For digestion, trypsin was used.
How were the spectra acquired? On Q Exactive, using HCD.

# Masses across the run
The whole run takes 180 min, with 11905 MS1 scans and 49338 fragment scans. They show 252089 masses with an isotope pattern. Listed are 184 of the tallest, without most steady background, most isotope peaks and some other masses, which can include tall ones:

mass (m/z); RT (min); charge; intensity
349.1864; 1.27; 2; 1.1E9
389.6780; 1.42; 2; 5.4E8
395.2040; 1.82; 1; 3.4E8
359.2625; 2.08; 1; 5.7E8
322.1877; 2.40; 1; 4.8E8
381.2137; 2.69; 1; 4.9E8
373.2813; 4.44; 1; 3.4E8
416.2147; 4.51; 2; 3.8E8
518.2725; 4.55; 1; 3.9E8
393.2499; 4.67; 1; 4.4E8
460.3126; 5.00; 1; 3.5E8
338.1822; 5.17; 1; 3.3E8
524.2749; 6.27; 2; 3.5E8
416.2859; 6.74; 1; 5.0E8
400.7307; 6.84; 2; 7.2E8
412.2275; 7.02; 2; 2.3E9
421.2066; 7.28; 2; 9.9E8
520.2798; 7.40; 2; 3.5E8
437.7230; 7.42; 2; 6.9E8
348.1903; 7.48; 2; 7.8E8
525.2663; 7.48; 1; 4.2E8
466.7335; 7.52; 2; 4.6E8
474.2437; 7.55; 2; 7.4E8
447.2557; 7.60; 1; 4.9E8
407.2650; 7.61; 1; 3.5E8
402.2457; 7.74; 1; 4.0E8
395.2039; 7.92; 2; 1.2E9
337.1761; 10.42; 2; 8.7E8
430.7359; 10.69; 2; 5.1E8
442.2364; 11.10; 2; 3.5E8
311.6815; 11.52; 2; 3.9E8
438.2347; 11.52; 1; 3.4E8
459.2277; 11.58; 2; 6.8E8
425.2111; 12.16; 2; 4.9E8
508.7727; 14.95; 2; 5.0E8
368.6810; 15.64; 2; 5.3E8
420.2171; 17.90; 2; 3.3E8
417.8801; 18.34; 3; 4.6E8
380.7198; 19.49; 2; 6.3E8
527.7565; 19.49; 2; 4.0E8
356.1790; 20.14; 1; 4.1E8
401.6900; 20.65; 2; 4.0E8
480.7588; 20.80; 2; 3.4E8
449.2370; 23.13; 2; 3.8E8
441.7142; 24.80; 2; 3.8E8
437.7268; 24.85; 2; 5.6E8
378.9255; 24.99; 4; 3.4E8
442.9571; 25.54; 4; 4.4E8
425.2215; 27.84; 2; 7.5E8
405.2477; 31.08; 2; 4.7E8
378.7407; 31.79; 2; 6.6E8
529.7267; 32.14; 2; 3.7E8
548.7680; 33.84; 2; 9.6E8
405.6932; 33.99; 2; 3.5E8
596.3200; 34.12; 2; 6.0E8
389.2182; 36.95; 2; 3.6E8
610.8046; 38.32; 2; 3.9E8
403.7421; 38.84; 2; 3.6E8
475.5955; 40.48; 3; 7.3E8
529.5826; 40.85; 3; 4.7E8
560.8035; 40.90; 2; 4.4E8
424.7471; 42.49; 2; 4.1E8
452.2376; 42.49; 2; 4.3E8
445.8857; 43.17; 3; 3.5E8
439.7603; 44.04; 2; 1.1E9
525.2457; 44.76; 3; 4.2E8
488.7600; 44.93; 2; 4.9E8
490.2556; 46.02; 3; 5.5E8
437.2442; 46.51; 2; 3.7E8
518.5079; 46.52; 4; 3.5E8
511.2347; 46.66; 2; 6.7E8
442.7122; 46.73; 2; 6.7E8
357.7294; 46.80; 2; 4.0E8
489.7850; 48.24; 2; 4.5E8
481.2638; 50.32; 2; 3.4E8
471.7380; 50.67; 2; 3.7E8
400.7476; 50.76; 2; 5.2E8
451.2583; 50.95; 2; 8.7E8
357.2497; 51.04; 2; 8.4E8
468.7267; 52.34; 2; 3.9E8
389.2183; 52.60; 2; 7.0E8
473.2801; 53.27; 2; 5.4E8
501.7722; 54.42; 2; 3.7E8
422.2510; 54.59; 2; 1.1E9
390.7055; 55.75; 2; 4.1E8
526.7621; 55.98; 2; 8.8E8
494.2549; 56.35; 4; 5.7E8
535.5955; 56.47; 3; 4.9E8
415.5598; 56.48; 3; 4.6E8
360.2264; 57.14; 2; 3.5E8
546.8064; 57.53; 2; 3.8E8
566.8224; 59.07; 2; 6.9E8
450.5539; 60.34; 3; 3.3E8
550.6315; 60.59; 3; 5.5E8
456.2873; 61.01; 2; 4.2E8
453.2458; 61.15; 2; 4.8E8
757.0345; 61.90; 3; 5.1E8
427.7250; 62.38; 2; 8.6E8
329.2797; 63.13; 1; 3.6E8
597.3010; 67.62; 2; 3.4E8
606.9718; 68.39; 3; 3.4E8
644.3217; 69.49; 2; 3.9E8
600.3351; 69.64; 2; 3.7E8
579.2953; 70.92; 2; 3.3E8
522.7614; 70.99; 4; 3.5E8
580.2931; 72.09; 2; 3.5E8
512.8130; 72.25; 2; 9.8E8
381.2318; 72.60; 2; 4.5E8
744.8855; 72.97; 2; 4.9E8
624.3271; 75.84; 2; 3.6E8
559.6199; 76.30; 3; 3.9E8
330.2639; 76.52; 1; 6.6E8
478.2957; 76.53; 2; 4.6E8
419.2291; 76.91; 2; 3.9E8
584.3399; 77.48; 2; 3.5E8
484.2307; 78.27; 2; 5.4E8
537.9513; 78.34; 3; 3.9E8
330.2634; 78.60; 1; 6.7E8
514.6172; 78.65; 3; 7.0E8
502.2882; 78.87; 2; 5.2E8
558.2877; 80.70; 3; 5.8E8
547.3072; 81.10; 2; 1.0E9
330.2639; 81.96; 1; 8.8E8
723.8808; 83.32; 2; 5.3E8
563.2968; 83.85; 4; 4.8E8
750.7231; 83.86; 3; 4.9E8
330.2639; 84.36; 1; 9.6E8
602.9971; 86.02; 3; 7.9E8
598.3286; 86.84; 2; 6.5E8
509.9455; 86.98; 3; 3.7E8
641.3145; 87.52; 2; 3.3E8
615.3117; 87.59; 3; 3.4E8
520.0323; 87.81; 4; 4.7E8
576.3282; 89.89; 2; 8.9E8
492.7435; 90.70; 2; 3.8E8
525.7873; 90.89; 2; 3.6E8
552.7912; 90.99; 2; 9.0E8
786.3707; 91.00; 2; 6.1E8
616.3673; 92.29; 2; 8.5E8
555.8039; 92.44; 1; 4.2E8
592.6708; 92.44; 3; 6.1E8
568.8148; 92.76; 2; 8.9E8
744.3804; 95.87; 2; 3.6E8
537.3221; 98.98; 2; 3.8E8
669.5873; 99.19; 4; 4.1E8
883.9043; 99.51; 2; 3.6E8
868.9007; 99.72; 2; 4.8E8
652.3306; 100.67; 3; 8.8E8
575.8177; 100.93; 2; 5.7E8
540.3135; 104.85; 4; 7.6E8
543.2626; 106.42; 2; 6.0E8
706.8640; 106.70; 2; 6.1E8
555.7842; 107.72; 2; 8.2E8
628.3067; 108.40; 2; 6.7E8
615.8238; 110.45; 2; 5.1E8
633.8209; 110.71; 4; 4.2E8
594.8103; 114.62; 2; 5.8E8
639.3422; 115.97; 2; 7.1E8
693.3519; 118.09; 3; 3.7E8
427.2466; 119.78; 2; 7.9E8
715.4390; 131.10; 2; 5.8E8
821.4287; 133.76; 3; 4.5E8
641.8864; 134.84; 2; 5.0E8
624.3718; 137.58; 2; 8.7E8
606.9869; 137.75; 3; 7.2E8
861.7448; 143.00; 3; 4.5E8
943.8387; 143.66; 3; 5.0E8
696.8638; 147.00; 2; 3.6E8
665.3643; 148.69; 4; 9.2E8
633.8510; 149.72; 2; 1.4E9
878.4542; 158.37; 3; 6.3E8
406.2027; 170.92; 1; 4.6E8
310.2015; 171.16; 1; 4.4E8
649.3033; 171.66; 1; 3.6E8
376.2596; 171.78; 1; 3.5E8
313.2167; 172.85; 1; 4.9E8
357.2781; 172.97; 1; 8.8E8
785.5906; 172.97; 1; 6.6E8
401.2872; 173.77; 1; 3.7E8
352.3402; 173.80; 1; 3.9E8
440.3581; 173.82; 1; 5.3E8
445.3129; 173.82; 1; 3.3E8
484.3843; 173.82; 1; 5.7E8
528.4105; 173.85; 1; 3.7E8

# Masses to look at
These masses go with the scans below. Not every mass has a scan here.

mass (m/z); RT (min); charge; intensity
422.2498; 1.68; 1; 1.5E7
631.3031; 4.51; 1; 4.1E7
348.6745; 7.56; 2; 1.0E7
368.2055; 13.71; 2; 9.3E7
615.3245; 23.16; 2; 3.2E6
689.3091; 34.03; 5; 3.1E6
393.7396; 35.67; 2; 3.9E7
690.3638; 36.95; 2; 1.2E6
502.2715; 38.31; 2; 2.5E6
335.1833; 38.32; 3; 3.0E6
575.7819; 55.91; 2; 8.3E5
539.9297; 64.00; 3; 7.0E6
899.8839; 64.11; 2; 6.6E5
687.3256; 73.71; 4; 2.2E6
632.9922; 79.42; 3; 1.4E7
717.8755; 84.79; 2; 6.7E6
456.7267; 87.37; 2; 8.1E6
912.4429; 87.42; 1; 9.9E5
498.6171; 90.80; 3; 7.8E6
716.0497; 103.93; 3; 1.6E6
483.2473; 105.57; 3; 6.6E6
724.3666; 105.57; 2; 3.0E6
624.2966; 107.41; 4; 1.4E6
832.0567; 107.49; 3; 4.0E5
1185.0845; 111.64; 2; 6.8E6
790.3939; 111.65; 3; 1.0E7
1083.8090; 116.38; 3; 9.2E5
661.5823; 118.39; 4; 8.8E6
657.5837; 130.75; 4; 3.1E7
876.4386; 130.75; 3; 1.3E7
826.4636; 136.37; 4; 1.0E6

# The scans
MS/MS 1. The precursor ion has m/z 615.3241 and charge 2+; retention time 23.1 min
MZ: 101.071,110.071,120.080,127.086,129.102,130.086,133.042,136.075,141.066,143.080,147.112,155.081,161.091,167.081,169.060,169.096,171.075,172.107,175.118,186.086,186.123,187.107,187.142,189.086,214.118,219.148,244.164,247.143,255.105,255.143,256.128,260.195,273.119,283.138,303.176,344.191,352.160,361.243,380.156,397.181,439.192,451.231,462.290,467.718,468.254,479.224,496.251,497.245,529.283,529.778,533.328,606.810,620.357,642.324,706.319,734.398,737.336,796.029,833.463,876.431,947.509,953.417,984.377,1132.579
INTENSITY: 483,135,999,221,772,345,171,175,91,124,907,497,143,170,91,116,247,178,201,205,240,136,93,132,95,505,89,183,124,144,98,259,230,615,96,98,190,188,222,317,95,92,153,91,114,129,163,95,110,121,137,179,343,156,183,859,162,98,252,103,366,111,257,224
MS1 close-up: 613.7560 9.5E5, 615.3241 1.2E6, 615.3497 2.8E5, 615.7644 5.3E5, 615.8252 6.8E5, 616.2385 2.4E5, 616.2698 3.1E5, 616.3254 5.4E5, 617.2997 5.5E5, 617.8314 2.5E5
Ion assignments: 101.07 imm. Q, 127.09 a(2), 129.10 y(1)-H2O, 130.09 y(1)-NH3, 147.11 y(1), 155.08 b(2), 186.09 int GQ, 186.12 int NV-CO, 214.12 int NV, 255.11 int NSA-H2O, 255.14 a(3), 260.20 y(2), 273.12 int NSA, 283.14 b(3), 361.24 y(3), 380.16 b(4)-NH3, 397.18 b(4), 462.29 y(4), 468.25 a(5), 479.22 b(5)-NH3, 496.25 b(5), 529.28 y(10)-H2O 2+, 529.78 y(10)-NH3 2+, 533.33 y(5), 606.81 precursor-NH3 2+, 620.36 y(6), 734.40 y(7), 833.46 y(8), 947.51 y(9), 953.42 b(10)-NH3, 1132.58 y(11)
Leading candidate: PGQNVNSATTLK (almost certain)

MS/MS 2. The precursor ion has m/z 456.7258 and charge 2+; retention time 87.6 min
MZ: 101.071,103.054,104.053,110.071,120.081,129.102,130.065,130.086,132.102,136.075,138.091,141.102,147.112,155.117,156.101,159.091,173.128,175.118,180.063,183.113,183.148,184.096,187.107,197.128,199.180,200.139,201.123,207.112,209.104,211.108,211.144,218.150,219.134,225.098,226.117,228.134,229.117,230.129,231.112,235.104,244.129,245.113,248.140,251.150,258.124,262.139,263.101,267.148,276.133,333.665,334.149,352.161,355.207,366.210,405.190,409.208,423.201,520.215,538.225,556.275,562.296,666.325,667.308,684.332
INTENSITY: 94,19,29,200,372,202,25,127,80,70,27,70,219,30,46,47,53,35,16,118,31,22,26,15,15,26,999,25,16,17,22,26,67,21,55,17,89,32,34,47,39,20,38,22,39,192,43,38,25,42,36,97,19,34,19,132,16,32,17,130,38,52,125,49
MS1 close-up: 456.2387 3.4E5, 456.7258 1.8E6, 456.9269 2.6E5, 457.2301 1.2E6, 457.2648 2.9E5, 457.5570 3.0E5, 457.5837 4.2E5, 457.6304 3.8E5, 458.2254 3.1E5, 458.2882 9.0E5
Ion assignments: 101.07 imm. Q, 120.08 imm. F, 129.10 y(1)-H2O, 130.09 y(1)-NH3, 147.11 y(1), 201.12 a(2), 211.11 b(2)-H2O, 229.12 b(2), 244.13 y(2)-H2O, 245.11 y(2)-NH3, 248.14 int QF-CO, 262.14 y(2), 263.10 int FD, 276.13 int QF, 333.67 y(5)-H2O 2+, 409.21 y(3), 423.20 int QFF, 538.23 int QFFD, 556.28 y(4), 666.33 y(5)-H2O, 667.31 y(5)-NH3, 684.33 y(5)
Leading candidate: DLQFFDK (almost certain)

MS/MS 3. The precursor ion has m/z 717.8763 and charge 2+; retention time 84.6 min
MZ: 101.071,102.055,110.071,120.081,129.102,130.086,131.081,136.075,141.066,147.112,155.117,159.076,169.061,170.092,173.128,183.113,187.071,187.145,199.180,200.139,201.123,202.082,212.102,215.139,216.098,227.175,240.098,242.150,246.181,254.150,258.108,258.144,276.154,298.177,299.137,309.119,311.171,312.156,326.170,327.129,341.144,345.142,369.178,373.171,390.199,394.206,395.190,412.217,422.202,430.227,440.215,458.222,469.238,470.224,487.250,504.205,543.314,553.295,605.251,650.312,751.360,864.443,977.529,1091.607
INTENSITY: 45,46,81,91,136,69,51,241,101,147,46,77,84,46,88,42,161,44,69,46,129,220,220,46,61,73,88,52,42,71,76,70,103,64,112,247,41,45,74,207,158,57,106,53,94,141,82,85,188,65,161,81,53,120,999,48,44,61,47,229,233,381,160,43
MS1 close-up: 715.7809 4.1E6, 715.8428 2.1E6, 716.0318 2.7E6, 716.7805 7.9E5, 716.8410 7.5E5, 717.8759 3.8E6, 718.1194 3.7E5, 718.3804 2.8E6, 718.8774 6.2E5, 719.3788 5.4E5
Ion assignments: 102.06 a(1), 129.10 y(1)-H2O, 130.09 y(1)-NH3, 136.08 imm. Y, 147.11 y(1), 159.08 a(2), 169.06 b(2)-H2O, 173.13 int SL-CO, 183.11 int SL-H2O, 187.07 b(2), 187.15 int LT-CO, 199.18 int LI-CO, 201.12 int SL, 212.10 int PN, 215.14 int LT, 216.10 int GAS, 227.18 int LI, 240.10 b(3)-H2O, 258.11 b(3), 258.14 y(2)-H2O, 276.15 y(2), 327.13 b(4)-H2O, 341.14 int PNE, 345.14 b(4), 373.17 y(3)-NH3, 390.20 y(3), 430.23 a(5), 440.22 b(5)-H2O, 458.22 b(5), 469.24 y(4)-H2O, 470.22 y(4)-NH3, 487.25 y(4), 504.21 int YPNE, 553.30 b(6)-H2O, 650.31 y(5), 751.36 y(6), 864.44 y(7), 977.53 y(8)
Leading candidate: EGASLILTYPNEK (almost certain)

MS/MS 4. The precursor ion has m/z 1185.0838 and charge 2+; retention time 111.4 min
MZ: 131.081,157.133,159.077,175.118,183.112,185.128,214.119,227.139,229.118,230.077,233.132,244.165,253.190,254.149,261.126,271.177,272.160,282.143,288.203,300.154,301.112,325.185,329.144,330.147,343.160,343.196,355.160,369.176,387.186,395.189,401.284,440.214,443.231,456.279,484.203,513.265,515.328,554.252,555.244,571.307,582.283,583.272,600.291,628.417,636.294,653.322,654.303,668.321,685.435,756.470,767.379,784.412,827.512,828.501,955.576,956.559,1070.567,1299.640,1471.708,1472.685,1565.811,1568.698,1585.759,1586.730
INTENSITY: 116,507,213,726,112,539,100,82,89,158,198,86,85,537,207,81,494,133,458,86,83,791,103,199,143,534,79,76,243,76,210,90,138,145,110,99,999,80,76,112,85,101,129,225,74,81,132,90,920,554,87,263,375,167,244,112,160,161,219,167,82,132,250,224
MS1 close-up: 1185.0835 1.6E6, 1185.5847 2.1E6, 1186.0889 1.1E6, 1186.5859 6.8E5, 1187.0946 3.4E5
Ion assignments: 131.08 int SA-CO, 157.13 a(2), 159.08 int SA, 175.12 y(1), 185.13 b(2), 214.12 int NV, 229.12 int LD, 230.08 int DN, 244.17 a(3), 254.15 b(3)-H2O, 271.18 y(2)-NH3, 272.16 b(3), 288.20 y(2), 300.15 int ALD, 325.19 b(4)-H2O, 329.14 int DNV, 343.16 int LDN, 343.20 b(4), 387.19 int SALD, 401.28 y(3), 456.28 b(5), 515.33 y(4), 571.31 b(6), 628.42 y(5), 668.32 b(7)-NH3, 685.44 y(6), 756.47 y(7), 784.41 b(8), 827.51 y(8), 955.58 y(9), 1471.71 y(14), 1585.76 y(15)
Leading candidate: AISALDNVNGDNDDQAAGINILR (almost certain)

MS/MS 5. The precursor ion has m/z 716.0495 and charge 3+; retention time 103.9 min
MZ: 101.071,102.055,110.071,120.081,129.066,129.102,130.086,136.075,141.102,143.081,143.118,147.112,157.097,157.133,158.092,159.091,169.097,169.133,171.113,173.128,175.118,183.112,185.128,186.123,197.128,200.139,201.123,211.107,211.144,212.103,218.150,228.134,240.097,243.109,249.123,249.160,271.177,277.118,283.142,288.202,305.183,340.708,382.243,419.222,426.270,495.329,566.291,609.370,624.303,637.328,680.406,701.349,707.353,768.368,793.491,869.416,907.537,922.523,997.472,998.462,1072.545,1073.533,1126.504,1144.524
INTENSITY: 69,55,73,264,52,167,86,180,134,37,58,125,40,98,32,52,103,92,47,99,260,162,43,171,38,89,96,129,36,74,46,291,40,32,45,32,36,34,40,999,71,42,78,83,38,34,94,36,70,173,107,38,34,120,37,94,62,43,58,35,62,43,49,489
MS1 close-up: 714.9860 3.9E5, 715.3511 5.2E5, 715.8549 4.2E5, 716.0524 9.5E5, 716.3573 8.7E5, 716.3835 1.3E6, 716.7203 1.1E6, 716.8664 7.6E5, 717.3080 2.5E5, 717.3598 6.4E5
Ion assignments: 101.07 imm. Q, 102.06 imm. E, 120.08 imm. F, 129.10 y(1)-H2O, 130.09 y(1)-NH3, 147.11 y(1), 200.14 a(2), 201.12 y(2)-NH3, 211.11 b(2)-NH3, 218.15 y(2), 228.13 b(2), 305.18 y(3), 382.24 int PVK(+57.02), 419.22 y(4), 495.33 int PVK(+57.02)L, 566.29 y(5), 609.37 b(5), 637.33 y(6), 680.41 int PVK(+57.02)LNA, 768.37 y(7), 869.42 y(8), 907.54 b(8), 997.47 y(9)
Leading candidate: INPVK(+57.02)LNALEQTMAFNSAK (more likely than not)

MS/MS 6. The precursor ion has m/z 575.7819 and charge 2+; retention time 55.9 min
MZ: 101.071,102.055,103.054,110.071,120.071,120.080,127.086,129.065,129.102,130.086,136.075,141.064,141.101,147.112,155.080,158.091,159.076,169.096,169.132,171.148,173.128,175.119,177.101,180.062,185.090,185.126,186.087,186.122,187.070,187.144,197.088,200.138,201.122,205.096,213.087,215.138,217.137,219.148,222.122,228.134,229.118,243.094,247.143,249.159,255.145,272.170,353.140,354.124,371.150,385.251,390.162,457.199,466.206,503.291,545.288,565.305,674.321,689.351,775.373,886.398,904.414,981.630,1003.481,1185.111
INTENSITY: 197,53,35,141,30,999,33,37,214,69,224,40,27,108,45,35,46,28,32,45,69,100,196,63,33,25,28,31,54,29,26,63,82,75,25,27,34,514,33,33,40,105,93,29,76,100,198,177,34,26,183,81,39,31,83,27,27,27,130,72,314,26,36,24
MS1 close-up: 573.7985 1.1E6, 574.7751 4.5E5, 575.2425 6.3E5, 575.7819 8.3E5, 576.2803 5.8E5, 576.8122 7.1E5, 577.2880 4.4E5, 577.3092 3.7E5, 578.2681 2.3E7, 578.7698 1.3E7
Ion assignments: 102.06 imm. E, 120.08 imm. F, 158.09 y(1)-NH3, 175.12 y(1), 201.12 int VE-CO, 219.15 a(2), 229.12 int VE, 247.14 b(2), 255.15 y(2)-NH3, 272.17 y(2), 385.25 y(3), 545.29 y(4), 674.32 y(5), 775.37 y(6), 886.40 y(7)-H2O, 904.41 y(7), 1003.48 y(8)
Leading candidate: FVETEC(+57.02)LPR (almost certain)

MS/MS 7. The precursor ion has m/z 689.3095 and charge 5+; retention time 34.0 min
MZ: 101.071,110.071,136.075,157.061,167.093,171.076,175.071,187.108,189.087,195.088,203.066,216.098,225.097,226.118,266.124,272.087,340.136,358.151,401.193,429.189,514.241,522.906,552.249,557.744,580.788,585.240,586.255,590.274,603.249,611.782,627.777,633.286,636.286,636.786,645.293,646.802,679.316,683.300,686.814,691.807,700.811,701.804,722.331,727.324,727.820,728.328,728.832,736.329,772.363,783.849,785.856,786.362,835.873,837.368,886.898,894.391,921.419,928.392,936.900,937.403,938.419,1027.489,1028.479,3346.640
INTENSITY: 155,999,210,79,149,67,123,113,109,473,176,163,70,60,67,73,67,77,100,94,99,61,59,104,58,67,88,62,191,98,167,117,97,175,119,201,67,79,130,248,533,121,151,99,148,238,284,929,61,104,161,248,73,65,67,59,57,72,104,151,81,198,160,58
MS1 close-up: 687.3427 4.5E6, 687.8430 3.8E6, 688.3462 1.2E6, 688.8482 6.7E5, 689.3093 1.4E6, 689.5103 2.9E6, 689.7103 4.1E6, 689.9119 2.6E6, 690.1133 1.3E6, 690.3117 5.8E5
Ion assignments: none
Leading candidate: unidentified

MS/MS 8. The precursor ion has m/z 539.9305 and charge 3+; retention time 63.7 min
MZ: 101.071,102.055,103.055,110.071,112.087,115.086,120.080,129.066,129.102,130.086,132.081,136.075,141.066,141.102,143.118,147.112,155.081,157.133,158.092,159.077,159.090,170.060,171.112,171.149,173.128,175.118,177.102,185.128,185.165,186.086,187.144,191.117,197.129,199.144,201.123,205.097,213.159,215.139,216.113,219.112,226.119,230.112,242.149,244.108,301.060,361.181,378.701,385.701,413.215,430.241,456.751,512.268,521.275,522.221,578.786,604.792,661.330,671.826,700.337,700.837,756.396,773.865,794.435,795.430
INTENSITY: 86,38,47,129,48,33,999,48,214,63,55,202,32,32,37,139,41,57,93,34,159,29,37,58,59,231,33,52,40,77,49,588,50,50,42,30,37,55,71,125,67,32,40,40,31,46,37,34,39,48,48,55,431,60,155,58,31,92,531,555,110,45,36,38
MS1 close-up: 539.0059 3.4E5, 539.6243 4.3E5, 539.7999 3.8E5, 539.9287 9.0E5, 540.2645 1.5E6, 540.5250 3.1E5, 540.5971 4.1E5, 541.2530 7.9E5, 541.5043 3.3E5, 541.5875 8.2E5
Ion assignments: 101.07 imm. Q, 102.06 imm. E, 112.09 imm. R-NH3, 120.08 imm. F, 141.07 int AS-H2O, 158.09 y(1)-NH3, 159.08 int AS, 159.09 imm. W, 175.12 y(1), 177.10 int FG-CO, 191.12 a(2), 205.10 int FG, 216.11 int GW-CO, 219.11 b(2), 226.12 int PQ, 230.11 int QT, 244.11 int GW, 378.70 y(7) 2+, 413.22 y(4)-NH3, 430.24 y(4), 456.75 y(8) 2+, 512.27 y(9)-H2O 2+, 521.28 y(9) 2+, 578.79 y(10) 2+, 671.83 y(11) 2+, 700.34 y(12) 2+, 700.84 y(12) 2+ iso1, 756.40 y(7), 773.87 y(13) 2+
Leading candidate: AFGWDERPQTPASR (almost certain)

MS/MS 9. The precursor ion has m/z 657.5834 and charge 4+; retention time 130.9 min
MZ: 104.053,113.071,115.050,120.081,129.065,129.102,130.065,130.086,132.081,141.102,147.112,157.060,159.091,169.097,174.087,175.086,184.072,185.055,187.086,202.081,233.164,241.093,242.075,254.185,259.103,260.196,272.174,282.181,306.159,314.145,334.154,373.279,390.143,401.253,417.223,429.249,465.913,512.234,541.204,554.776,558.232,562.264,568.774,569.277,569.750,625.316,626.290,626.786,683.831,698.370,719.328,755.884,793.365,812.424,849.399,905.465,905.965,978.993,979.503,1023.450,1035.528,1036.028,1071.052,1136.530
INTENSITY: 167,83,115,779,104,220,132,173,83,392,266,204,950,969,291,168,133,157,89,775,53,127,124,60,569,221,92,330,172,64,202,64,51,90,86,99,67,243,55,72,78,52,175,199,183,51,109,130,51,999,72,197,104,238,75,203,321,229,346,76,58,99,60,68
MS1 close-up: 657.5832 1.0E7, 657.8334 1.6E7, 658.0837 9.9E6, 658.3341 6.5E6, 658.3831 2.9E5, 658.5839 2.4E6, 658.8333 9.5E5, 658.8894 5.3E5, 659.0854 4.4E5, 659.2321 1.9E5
Ion assignments: 104.05 imm. M, 120.08 imm. F, 129.10 y(1)-H2O, 130.09 y(1)-NH3, 141.10 int PA-CO, 147.11 y(1), 159.09 imm. W, 169.10 int PA, 174.09 a(2), 184.07 b(2)-H2O, 185.06 b(2)-NH3, 202.08 b(2), 241.09 b(3)-H2O, 242.08 b(3)-NH3, 259.10 b(3), 260.20 y(2), 282.18 int PAI, 306.16 int FW-CO, 334.15 int FW, 373.28 y(3), 390.14 b(4), 417.22 int PYR, 429.25 int PAIF, 465.91 y(11) 3+, 541.20 b(6)-NH3, 558.23 b(6), 562.26 int FWLD, 698.37 y(11) 2+, 755.88 y(12) 2+, 812.42 y(13) 2+, 905.47 y(14) 2+, 905.97 y(14) 2+ iso1, 978.99 y(15) 2+, 979.50 y(15) 2+ iso1, 1071.05 y(17) 2+
Leading candidate: NSGMPAIFWLDPYRPHENELIK (almost certain)

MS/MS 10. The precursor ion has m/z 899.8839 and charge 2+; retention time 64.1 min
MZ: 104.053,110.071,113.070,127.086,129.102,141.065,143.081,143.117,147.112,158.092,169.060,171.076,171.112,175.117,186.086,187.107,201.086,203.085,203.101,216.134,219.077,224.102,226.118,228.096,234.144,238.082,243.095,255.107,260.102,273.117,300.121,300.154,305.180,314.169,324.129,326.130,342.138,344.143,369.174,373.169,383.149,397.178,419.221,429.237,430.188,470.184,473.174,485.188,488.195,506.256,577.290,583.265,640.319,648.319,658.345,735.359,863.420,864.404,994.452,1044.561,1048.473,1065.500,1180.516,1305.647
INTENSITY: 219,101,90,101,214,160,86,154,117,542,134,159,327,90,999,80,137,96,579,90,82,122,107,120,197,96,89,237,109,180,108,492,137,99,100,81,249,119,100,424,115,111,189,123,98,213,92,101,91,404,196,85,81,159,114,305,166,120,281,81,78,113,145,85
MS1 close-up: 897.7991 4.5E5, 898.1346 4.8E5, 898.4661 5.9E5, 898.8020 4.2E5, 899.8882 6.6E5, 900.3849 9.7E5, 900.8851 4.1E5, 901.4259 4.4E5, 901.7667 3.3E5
Ion assignments: 104.05 imm. M, 129.10 y(1)-H2O, 143.08 int AA, 147.11 y(1), 158.09 a(2), 169.06 b(2)-NH3, 186.09 b(2), 203.09 int AM, 216.13 y(2)-H2O, 219.08 int SM, 234.14 y(2), 255.11 b(3)-H2O, 273.12 b(3), 305.18 y(3), 342.14 b(4)-H2O, 419.22 y(4), 473.17 b(5)-H2O, 506.26 y(5), 577.29 y(6), 648.32 y(7), 735.36 y(8), 863.42 y(9), 994.45 y(10), 1048.47 y(11)-NH3, 1065.50 y(11), 1180.52 y(12)
Leading candidate: NASSMQDAMQSAASNASK (almost certain)

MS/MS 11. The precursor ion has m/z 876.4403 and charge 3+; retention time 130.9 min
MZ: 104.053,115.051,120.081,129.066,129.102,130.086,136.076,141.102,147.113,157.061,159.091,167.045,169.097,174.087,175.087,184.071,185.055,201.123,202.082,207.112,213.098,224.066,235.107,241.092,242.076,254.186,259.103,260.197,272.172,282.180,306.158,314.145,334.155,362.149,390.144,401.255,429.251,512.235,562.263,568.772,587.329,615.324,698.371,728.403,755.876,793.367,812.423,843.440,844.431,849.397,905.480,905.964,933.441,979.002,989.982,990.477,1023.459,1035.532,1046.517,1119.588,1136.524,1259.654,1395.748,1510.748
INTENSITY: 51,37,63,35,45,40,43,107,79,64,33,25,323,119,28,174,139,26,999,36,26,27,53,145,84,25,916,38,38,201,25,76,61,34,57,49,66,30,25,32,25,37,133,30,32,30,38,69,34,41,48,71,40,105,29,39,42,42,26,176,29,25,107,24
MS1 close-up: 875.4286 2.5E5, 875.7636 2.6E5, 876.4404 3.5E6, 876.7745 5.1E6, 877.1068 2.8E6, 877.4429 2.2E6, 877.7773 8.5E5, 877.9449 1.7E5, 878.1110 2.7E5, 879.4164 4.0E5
The same neutral mass as scan 9, in a different charge state and at about the same time. The peaks in common include scan 9's b(4), y(1), y(2), y(11) 2+, y(12) 2+, y(13) 2+, y(14) 2+ and y(15) 2+.
Ion assignments: 104.05 imm. M, 120.08 imm. F, 129.10 y(1)-H2O, 130.09 y(1)-NH3, 136.08 imm. Y, 141.10 int PA-CO, 147.11 y(1), 159.09 imm. W, 169.10 int PA, 174.09 a(2), 184.07 b(2)-H2O, 185.06 b(2)-NH3, 202.08 b(2), 241.09 b(3)-H2O, 242.08 b(3)-NH3, 259.10 b(3), 260.20 y(2), 282.18 int PAI, 306.16 int FW-CO, 334.16 int FW, 362.15 a(4), 390.14 b(4), 429.25 int PAIF, 562.26 int FWLD, 615.32 int PAIFW, 698.37 y(11) 2+, 755.88 y(12) 2+, 812.42 y(13) 2+, 905.48 y(14) 2+, 933.44 b(16)-NH3 2+, 979.00 y(15) 2+, 1035.53 y(16) 2+, 1119.59 y(18) 2+, 1395.75 y(11), 1510.75 y(12)
Leading candidate: NSGMPAIFWLDPYRPHENELIK (almost certain)

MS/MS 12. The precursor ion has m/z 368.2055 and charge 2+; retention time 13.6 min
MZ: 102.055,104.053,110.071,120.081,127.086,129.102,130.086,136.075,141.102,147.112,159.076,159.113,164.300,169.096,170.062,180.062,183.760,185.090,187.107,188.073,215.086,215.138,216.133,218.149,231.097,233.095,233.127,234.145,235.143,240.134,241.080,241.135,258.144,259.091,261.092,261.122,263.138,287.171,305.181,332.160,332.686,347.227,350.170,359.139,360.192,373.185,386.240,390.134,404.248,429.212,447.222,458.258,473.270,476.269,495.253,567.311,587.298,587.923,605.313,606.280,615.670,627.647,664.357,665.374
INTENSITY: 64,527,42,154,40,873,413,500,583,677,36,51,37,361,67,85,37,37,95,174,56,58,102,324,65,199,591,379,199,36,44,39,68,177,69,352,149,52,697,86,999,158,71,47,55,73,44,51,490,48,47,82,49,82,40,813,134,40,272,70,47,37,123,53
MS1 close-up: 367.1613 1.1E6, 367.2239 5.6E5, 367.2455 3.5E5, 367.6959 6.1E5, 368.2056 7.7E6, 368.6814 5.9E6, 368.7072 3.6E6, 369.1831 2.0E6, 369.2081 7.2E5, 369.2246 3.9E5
Ion assignments: 129.10 y(1)-H2O, 130.09 y(1)-NH3, 136.08 imm. Y, 141.10 a(2), 147.11 y(1), 159.08 int SA, 159.11 int VS-CO, 169.10 b(2), 187.11 int VS, 218.15 y(2), 233.13 int PY-CO, 235.14 int YV-CO, 240.13 int VSA-H2O, 258.14 int VSA, 261.12 int PY, 263.14 int YV, 287.17 y(3)-H2O, 305.18 y(3), 332.16 b(3), 332.69 y(6) 2+, 350.17 int YVS, 360.19 int PYV, 386.24 y(4)-H2O, 404.25 y(4), 447.22 int PYVS, 567.31 y(5), 664.36 y(6)
Leading candidate: APYVSAK (almost certain)

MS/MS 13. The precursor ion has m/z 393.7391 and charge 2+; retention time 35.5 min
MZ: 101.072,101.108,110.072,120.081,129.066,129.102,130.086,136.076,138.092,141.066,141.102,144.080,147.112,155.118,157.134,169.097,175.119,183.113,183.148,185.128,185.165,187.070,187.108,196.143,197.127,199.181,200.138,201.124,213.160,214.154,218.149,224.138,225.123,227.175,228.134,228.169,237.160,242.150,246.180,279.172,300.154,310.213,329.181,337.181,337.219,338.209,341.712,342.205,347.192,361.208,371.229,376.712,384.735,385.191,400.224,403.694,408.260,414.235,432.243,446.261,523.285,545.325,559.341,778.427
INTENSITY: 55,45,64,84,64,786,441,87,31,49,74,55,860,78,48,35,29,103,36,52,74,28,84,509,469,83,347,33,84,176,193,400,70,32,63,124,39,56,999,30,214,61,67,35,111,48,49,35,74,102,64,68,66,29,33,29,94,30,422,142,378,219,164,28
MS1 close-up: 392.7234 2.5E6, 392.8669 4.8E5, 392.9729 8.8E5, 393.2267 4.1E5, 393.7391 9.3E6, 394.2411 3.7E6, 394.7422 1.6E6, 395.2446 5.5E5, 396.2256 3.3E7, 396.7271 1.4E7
Ion assignments: 101.07 a(1), 101.11 imm. K, 129.10 y(1)-H2O, 130.09 y(1)-NH3, 147.11 y(1), 157.13 int IA-CO, 185.13 int IA, 187.07 int AD, 199.18 int LI-CO, 214.15 a(2), 224.14 b(2)-H2O, 225.12 b(2)-NH3, 227.18 int LI, 228.17 y(2)-H2O, 242.15 b(2), 246.18 y(2), 300.15 int IAD, 337.22 b(3)-H2O, 338.21 b(3)-NH3, 361.21 y(3), 384.74 precursor-H2O 2+, 408.26 b(4)-H2O, 414.24 y(4)-H2O, 432.24 y(4), 523.29 b(5)-H2O, 545.33 y(5)
Leading candidate: QLIADVK (highly likely)

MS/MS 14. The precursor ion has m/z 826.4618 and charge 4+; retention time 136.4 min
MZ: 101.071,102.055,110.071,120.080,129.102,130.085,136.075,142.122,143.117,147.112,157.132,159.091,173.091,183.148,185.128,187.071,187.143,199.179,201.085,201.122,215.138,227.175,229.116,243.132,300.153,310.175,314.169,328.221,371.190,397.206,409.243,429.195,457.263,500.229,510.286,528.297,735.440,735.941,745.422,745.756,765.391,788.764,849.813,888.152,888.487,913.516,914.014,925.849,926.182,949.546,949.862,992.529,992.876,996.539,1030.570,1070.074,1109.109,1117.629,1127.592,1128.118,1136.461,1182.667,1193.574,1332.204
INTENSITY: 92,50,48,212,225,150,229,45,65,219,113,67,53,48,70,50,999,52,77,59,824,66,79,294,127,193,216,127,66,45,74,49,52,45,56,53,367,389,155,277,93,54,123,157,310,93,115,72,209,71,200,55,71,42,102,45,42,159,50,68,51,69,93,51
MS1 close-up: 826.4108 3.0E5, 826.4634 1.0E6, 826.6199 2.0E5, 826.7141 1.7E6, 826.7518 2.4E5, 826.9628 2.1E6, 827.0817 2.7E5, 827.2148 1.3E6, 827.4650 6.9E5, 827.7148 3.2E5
Ion assignments: 101.07 imm. Q, 102.06 imm. E, 129.10 y(1)-H2O, 130.09 y(1)-NH3, 136.08 imm. Y, 147.11 y(1), 157.13 int AI-CO, 173.09 int EA-CO, 185.13 int AI, 187.07 int DA, 187.14 a(2), 199.18 int LL-CO, 201.09 int EA, 201.12 int ID-CO, 215.14 b(2), 227.18 int LL, 229.12 int ID, 243.13 int LE, 300.15 int AID, 310.18 y(2), 314.17 int LEA, 328.22 b(3), 371.19 int AIDA, 409.24 y(3), 429.20 int EAID, 457.26 b(4), 510.29 b(5)-H2O, 528.30 b(5), 735.44 y(12) 2+, 735.94 y(12) 2+ iso1, 745.42 y(19) 3+, 745.76 y(19) 3+ iso1, 849.81 y(22) 3+, 888.15 y(23) 3+, 888.49 y(23) 3+ iso1, 925.85 y(24) 3+, 926.18 y(24) 3+ iso1, 992.53 y(26) 3+, 1109.11 y(19)-NH3 2+, 1117.63 y(19) 2+
Leading candidate: TLLEAIDAIEPPTRPTDKPLRLPLQDVYK (highly likely)

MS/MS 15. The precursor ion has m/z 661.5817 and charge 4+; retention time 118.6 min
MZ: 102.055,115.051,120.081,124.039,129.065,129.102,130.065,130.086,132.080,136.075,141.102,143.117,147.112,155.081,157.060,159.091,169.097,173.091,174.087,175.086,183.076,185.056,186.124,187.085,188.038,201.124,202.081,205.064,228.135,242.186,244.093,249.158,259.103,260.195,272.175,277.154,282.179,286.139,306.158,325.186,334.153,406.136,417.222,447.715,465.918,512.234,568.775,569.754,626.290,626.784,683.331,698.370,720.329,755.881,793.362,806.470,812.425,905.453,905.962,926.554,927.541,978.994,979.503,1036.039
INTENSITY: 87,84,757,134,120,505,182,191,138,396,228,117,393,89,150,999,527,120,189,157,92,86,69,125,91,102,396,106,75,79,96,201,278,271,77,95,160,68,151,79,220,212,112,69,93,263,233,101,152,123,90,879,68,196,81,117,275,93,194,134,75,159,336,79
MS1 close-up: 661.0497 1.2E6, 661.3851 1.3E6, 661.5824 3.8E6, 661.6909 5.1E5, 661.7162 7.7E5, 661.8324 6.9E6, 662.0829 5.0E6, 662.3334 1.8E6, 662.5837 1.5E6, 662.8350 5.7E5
Against scan 9, the neutral mass is about 15.99 Da heavier. The peaks in common include that scan's y(1), y(2), y(11) 2+, y(11) 3+, y(12) 2+, y(13) 2+, y(14) 2+ and y(15) 2+. Shifted by that mass: scan 9's b(4) to 406.14.
Ion assignments: 102.06 imm. E, 120.08 imm. F, 129.10 y(1)-H2O, 130.09 y(1)-NH3, 136.08 imm. Y, 141.10 int PA-CO, 147.11 y(1), 159.09 imm. W, 169.10 int PA, 174.09 a(2), 185.06 b(2)-NH3, 202.08 b(2), 205.06 int GM(+15.99), 242.19 y(2)-H2O, 244.09 int EN, 259.10 b(3), 260.20 y(2), 282.18 int PAI, 306.16 int FW-CO, 334.15 int FW, 406.14 b(4), 417.22 int PYR, 465.92 y(11) 3+, 698.37 y(11) 2+, 720.33 int PHENEL, 755.88 y(12) 2+, 812.43 y(13) 2+, 905.45 y(14) 2+, 905.96 y(14) 2+ iso1, 978.99 y(15) 2+, 979.50 y(8)
Leading candidate: NSGM(+15.99)PAIFWLDPYRPHENELIK (almost certain)

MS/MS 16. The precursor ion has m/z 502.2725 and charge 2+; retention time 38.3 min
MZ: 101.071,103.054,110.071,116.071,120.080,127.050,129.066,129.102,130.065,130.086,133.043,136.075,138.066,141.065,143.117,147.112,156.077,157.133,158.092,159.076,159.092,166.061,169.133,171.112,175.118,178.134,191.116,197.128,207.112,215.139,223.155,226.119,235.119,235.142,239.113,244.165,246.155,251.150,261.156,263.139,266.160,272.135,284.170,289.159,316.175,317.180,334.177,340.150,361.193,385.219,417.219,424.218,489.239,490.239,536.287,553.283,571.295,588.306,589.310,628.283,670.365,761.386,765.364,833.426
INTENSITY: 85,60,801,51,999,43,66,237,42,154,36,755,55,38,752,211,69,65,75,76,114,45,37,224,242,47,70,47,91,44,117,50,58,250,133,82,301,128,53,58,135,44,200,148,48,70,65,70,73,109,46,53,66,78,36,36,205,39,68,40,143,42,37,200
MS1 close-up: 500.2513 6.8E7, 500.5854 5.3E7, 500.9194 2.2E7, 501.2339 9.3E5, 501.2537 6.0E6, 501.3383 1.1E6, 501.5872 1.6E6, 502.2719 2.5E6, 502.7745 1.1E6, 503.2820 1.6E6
Ion assignments: 110.07 imm. H, 129.10 y(1)-H2O, 130.09 y(1)-NH3, 136.08 imm. Y, 143.12 a(2), 147.11 y(1), 159.09 imm. W, 171.11 b(2), 235.14 int VY-CO, 239.11 int TH, 263.14 int VY, 266.16 y(2)-H2O, 284.17 y(2), 334.18 b(3), 385.22 y(3), 417.22 y(6) 2+, 553.28 y(4)-H2O, 571.30 y(4), 670.37 y(5), 833.43 y(6)
Leading candidate: AVYVWTHK (almost certain)

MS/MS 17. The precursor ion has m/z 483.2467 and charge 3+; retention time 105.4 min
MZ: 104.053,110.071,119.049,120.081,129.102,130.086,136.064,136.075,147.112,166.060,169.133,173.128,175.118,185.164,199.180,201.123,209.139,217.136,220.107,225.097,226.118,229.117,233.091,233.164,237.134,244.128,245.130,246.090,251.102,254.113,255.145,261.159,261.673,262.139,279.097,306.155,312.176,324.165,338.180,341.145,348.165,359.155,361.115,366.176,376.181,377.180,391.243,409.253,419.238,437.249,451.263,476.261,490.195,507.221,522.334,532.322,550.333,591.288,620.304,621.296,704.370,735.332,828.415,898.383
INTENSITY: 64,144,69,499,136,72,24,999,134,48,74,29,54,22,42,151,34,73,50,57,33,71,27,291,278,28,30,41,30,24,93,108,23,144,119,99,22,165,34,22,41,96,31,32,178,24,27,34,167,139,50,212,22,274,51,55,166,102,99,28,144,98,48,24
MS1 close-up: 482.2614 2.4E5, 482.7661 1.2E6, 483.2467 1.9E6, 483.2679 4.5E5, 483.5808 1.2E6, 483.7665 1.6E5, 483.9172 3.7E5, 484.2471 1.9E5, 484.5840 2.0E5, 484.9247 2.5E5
Ion assignments: 104.05 imm. M, 110.07 imm. H, 129.10 y(1)-H2O, 130.09 y(1)-NH3, 136.08 imm. Y, 147.11 y(1), 173.13 int SL-CO, 201.12 int SL, 209.14 a(2), 217.14 int IM-CO, 225.10 int HS, 229.12 int DI, 237.13 b(2), 244.13 y(2)-H2O, 245.13 int IM, 246.09 int MN, 251.10 int YD-CO, 254.11 y(4) 2+, 262.14 y(2), 279.10 int YD, 306.16 b(3)-H2O, 324.17 b(3), 338.18 int HSL, 359.16 y(3)-NH3, 361.12 int MND, 376.18 y(3), 409.25 a(4), 419.24 b(4)-H2O, 437.25 b(4), 451.26 int HSLI, 490.20 y(4)-NH3, 507.22 y(4), 522.33 a(5), 532.32 b(5)-H2O, 550.33 b(5), 620.30 y(5), 735.33 y(6), 828.42 b(7)
Leading candidate: VHSLIYDIMNDK (almost certain)

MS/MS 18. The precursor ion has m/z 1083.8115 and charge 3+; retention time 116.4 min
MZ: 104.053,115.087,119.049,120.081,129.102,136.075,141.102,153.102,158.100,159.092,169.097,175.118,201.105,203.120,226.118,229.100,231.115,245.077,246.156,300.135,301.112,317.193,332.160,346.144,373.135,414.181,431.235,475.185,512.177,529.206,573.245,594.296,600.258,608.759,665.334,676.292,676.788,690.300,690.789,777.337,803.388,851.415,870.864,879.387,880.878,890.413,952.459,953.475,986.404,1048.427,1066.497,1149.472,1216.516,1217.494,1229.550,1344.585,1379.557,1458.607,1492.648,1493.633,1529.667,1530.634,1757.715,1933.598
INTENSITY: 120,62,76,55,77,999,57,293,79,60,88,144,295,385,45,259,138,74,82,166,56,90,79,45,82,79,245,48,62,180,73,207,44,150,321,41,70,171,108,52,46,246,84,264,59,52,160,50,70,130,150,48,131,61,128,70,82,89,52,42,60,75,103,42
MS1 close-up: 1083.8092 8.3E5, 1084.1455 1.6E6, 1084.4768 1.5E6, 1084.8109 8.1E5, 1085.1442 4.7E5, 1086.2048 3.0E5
Ion assignments: 104.05 imm. M, 136.08 imm. Y, 141.10 int PA-CO, 159.09 imm. W, 169.10 int PA, 175.12 y(1), 201.11 int PM-CO, 203.12 a(2), 229.10 int PM, 231.12 b(2), 245.08 int DE, 246.16 y(2), 300.14 int PMA, 301.11 int AND, 317.19 y(3), 332.16 int PAY, 346.14 b(3), 373.14 int DEQ, 414.18 int PMAN, 431.24 y(4), 475.19 b(4), 529.21 int PMAND, 573.25 b(10) 2+, 594.30 y(5), 608.76 b(11) 2+, 665.33 y(6), 690.30 b(12) 2+, 851.42 y(7), 870.86 y(15)-NH3 2+, 879.39 y(15) 2+, 952.46 y(8), 1048.43 b(9), 1066.50 y(9), 1149.47 b(20) 2+, 1216.52 b(11), 1229.55 y(10), 1344.59 y(11), 1379.56 b(12), 1458.61 b(25)-NH3 2+, 1492.65 b(13), 1493.63 b(26)-H2O 2+, 1529.67 y(13)
Leading candidate: MVDEQSKDDPAYIPMANDYNTWAYNAAR (almost certain)

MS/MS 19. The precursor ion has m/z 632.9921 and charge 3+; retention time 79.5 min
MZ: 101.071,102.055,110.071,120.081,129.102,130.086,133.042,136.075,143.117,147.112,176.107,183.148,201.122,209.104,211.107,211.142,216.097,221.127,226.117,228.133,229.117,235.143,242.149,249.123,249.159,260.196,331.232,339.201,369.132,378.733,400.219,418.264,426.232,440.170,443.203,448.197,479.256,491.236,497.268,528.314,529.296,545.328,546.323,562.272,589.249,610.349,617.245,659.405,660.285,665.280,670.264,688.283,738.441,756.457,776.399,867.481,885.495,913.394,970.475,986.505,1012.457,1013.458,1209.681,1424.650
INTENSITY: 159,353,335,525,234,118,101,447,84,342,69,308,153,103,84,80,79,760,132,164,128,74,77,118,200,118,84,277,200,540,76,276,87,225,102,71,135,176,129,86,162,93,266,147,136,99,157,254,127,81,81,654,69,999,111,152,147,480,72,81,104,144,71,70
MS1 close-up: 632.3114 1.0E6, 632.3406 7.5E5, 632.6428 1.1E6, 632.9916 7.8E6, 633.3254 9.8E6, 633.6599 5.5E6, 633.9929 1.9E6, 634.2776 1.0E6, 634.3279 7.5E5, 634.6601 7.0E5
Ion assignments: 101.07 imm. Q, 102.06 imm. E, 110.07 imm. H, 120.08 imm. F, 129.10 y(1)-H2O, 130.09 y(1)-NH3, 133.04 imm. C(cam), 147.11 y(1), 183.15 int PL-CO, 201.12 y(4)-NH3 2+, 209.10 int AH, 211.11 int VE-H2O, 211.14 int PL, 216.10 int QS, 221.13 a(2), 226.12 int APG, 228.13 int GAV, 229.12 int VE, 242.15 int LQ, 249.12 b(2), 260.20 y(2), 331.23 y(3), 339.20 int PLQ, 369.13 int C(+57.02)AH, 378.73 y(7) 2+, 400.22 int LQSA, 418.26 y(4), 426.23 int PLQS, 440.17 int C(+57.02)AHA, 448.20 b(9)-H2O 2+, 497.27 int PLQSA, 529.30 y(5)-NH3, 546.32 y(5), 589.25 a(5), 610.35 int PLQSAL, 617.25 b(5), 659.41 y(6), 660.29 a(6), 688.28 b(6), 738.44 y(7)-H2O, 756.46 y(7), 867.48 y(8)-H2O, 885.50 y(8), 913.39 b(9), 1012.46 b(10), 1209.68 y(12)
Leading candidate: TFC(+57.02)AHAPGAVEPLQSALK (almost certain)

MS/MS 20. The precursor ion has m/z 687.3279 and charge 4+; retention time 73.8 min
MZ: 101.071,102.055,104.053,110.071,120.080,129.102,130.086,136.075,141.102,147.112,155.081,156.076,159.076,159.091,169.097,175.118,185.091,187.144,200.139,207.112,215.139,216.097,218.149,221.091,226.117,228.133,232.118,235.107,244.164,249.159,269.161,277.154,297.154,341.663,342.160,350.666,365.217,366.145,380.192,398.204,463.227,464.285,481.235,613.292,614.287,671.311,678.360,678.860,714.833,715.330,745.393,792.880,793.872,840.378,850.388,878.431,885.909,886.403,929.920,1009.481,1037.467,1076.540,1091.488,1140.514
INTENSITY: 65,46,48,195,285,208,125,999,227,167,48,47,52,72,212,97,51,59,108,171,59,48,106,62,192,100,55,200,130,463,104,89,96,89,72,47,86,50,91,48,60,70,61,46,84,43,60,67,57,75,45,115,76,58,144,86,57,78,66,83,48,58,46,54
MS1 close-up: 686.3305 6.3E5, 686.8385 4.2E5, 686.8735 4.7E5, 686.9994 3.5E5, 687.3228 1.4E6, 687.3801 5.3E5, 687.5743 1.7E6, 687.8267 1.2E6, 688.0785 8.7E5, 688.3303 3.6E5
Ion assignments: 110.07 imm. H, 120.08 imm. F, 129.10 y(1)-H2O, 130.09 y(1)-NH3, 136.08 imm. Y, 141.10 int PA-CO, 147.11 y(1), 159.08 int SA, 169.10 int PA, 200.14 y(2)-H2O, 216.10 int TN, 218.15 y(2), 226.12 int PAG, 228.13 int IN, 249.16 a(2), 277.15 b(2), 297.15 int PAGA, 365.22 y(3), 398.20 int PAGAT, 464.29 y(4), 714.83 y(12) 2+, 715.33 y(12) 2+ iso1, 792.88 y(14) 2+, 850.39 y(15) 2+, 885.91 y(16) 2+, 886.40 y(16) 2+ iso1, 1091.49 y(9)
Leading candidate: LYPAGATTNSADGVSHINHC(+57.02)TDVFAK (highly likely)

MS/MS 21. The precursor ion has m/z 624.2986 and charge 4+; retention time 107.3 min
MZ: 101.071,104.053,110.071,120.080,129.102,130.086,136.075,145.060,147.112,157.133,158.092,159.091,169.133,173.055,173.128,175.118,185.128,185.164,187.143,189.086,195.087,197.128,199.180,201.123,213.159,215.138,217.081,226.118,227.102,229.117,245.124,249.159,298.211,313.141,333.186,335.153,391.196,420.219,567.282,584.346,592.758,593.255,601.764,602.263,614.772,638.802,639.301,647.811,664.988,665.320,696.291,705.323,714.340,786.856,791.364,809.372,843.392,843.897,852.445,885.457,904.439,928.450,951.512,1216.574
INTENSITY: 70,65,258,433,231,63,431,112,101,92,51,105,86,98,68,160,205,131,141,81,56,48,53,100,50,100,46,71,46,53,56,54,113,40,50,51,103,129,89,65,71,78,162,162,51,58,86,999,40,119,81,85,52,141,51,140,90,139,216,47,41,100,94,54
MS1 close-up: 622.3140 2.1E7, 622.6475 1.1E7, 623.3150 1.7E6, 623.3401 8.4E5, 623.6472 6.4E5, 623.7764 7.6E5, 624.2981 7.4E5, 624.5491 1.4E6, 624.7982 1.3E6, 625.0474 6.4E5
Ion assignments: 104.05 imm. M, 110.07 imm. H, 120.08 imm. F, 136.08 imm. Y, 145.06 a(2), 158.09 y(1)-NH3, 169.13 int PV-CO, 173.06 b(2), 173.13 int VT-CO, 175.12 y(1), 195.09 int HG, 197.13 int PV, 201.12 int VT, 245.12 y(2)-NH3, 333.19 y(3), 420.22 y(4), 567.28 y(5), 638.80 y(11)-H2O 2+, 639.30 y(11)-NH3 2+, 647.81 y(11) 2+, 664.99 y(17) 3+, 696.29 b(7), 705.32 y(12) 2+, 786.86 y(13) 2+, 791.36 b(8)-H2O, 809.37 b(8), 843.39 y(14) 2+, 843.90 y(14) 2+ iso1, 904.44 b(9)-H2O, 928.45 y(16) 2+
Leading candidate: N(+0.98)GVTEHGIIYDPVRDEMFSASR (almost certain)

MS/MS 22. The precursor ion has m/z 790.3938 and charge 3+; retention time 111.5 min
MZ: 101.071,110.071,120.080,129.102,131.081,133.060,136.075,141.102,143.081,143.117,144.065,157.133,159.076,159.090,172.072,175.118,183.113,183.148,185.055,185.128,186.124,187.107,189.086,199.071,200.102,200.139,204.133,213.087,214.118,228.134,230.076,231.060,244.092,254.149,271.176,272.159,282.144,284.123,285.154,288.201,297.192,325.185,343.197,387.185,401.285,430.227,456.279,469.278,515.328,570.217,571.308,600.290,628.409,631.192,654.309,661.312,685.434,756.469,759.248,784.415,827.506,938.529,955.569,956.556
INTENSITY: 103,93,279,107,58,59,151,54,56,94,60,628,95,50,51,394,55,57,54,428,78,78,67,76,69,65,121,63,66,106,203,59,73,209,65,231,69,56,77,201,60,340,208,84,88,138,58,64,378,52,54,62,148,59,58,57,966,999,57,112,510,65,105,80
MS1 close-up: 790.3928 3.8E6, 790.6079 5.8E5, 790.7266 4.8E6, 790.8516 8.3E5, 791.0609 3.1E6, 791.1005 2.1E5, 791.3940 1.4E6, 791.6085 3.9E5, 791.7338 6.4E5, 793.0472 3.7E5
The same neutral mass as scan 4, in a different charge state and at about the same time. Shared peaks include scan 4's y(2), y(3), y(4), y(5), y(6), y(7), y(8) and y(9).
Ion assignments: 101.07 imm. Q, 131.08 int SA-CO, 143.08 int AA, 157.13 a(2), 159.08 int SA, 172.07 int NG, 175.12 y(1), 185.13 b(2), 186.12 int NV-CO, 200.10 int QA, 200.14 int IN-CO, 214.12 int NV, 228.13 int IN, 230.08 int DN, 231.06 int DD, 244.09 int DQ, 254.15 b(3)-H2O, 271.18 y(2)-NH3, 272.16 b(3), 285.15 int GIN, 288.20 y(2), 325.19 b(4)-H2O, 343.20 b(4), 387.19 int SALD, 401.29 y(3), 456.28 b(5), 515.33 y(4), 571.31 b(6), 628.41 y(5), 685.43 y(6), 756.47 y(7), 784.42 b(8), 827.51 y(8), 938.53 y(9)-NH3, 955.57 y(9)
Leading candidate: AISALDNVNGDNDDQAAGINILR (almost certain)

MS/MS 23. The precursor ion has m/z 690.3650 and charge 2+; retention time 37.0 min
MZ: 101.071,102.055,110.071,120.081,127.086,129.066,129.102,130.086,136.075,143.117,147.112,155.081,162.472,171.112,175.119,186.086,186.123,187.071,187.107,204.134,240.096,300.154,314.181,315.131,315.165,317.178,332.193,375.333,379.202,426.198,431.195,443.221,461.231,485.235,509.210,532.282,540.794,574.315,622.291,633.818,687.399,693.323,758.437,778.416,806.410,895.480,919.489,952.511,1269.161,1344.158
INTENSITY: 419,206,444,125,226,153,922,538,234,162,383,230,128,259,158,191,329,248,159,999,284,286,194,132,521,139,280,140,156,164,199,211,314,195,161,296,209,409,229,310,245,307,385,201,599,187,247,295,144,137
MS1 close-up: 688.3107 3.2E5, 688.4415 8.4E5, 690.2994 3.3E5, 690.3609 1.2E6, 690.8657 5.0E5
Ion assignments: 101.07 imm. Q, 102.06 imm. E, 110.07 imm. H, 129.10 y(1)-H2O, 130.09 y(1)-NH3, 143.12 a(2), 147.11 y(1), 171.11 b(2), 186.09 int QG, 186.12 y(2)-H2O, 187.07 int GE, 187.11 y(2)-NH3, 204.13 y(2), 300.15 b(3), 314.18 y(3)-H2O, 315.17 y(3)-NH3, 332.19 y(3), 443.22 y(4)-H2O, 461.23 y(4), 485.24 b(5), 532.28 y(10)-NH3 2+, 540.79 y(10) 2+, 574.32 y(5), 622.29 b(6), 633.82 y(12) 2+, 687.40 y(6), 693.32 b(7), 758.44 y(7), 778.42 a(8), 806.41 b(8), 895.48 y(8), 919.49 b(9), 952.51 y(9)
Leading candidate: LGEQGHALIEQGK (almost certain)

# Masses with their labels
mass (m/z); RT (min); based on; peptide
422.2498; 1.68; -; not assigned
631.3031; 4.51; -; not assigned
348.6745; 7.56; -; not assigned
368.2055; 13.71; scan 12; APYVSAK
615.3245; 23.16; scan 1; PGQNVNSATTLK
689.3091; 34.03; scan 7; not assigned
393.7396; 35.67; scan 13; QLIADVK
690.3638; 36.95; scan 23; LGEQGHALIEQGK
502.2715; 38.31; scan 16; AVYVWTHK
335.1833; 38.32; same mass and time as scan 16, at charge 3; AVYVWTHK
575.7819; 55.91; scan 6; FVETEC(+57.02)LPR
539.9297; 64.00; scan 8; AFGWDERPQTPASR
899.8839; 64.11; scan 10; NASSMQDAMQSAASNASK
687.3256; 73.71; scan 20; LYPAGATTNSADGVSHINHC(+57.02)TDVFAK
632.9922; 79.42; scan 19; TFC(+57.02)AHAPGAVEPLQSALK
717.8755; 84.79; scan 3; EGASLILTYPNEK
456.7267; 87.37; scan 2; DLQFFDK
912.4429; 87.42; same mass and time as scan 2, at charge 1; DLQFFDK
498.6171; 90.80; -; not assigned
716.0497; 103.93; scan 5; INPVK(+57.02)LNALEQTMAFNSAK (uncertain)
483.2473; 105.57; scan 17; VHSLIYDIMNDK
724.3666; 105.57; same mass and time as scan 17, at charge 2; VHSLIYDIMNDK
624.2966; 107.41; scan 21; N(+0.98)GVTEHGIIYDPVRDEMFSASR
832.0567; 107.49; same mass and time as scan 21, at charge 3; N(+0.98)GVTEHGIIYDPVRDEMFSASR
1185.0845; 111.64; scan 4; AISALDNVNGDNDDQAAGINILR
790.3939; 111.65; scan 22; AISALDNVNGDNDDQAAGINILR
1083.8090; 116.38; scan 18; MVDEQSKDDPAYIPMANDYNTWAYNAAR
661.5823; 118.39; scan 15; NSGM(+15.99)PAIFWLDPYRPHENELIK
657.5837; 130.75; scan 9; NSGMPAIFWLDPYRPHENELIK
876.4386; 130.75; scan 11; NSGMPAIFWLDPYRPHENELIK
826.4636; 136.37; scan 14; TLLEAIDAIEPPTRPTDKPLRLPLQDVYK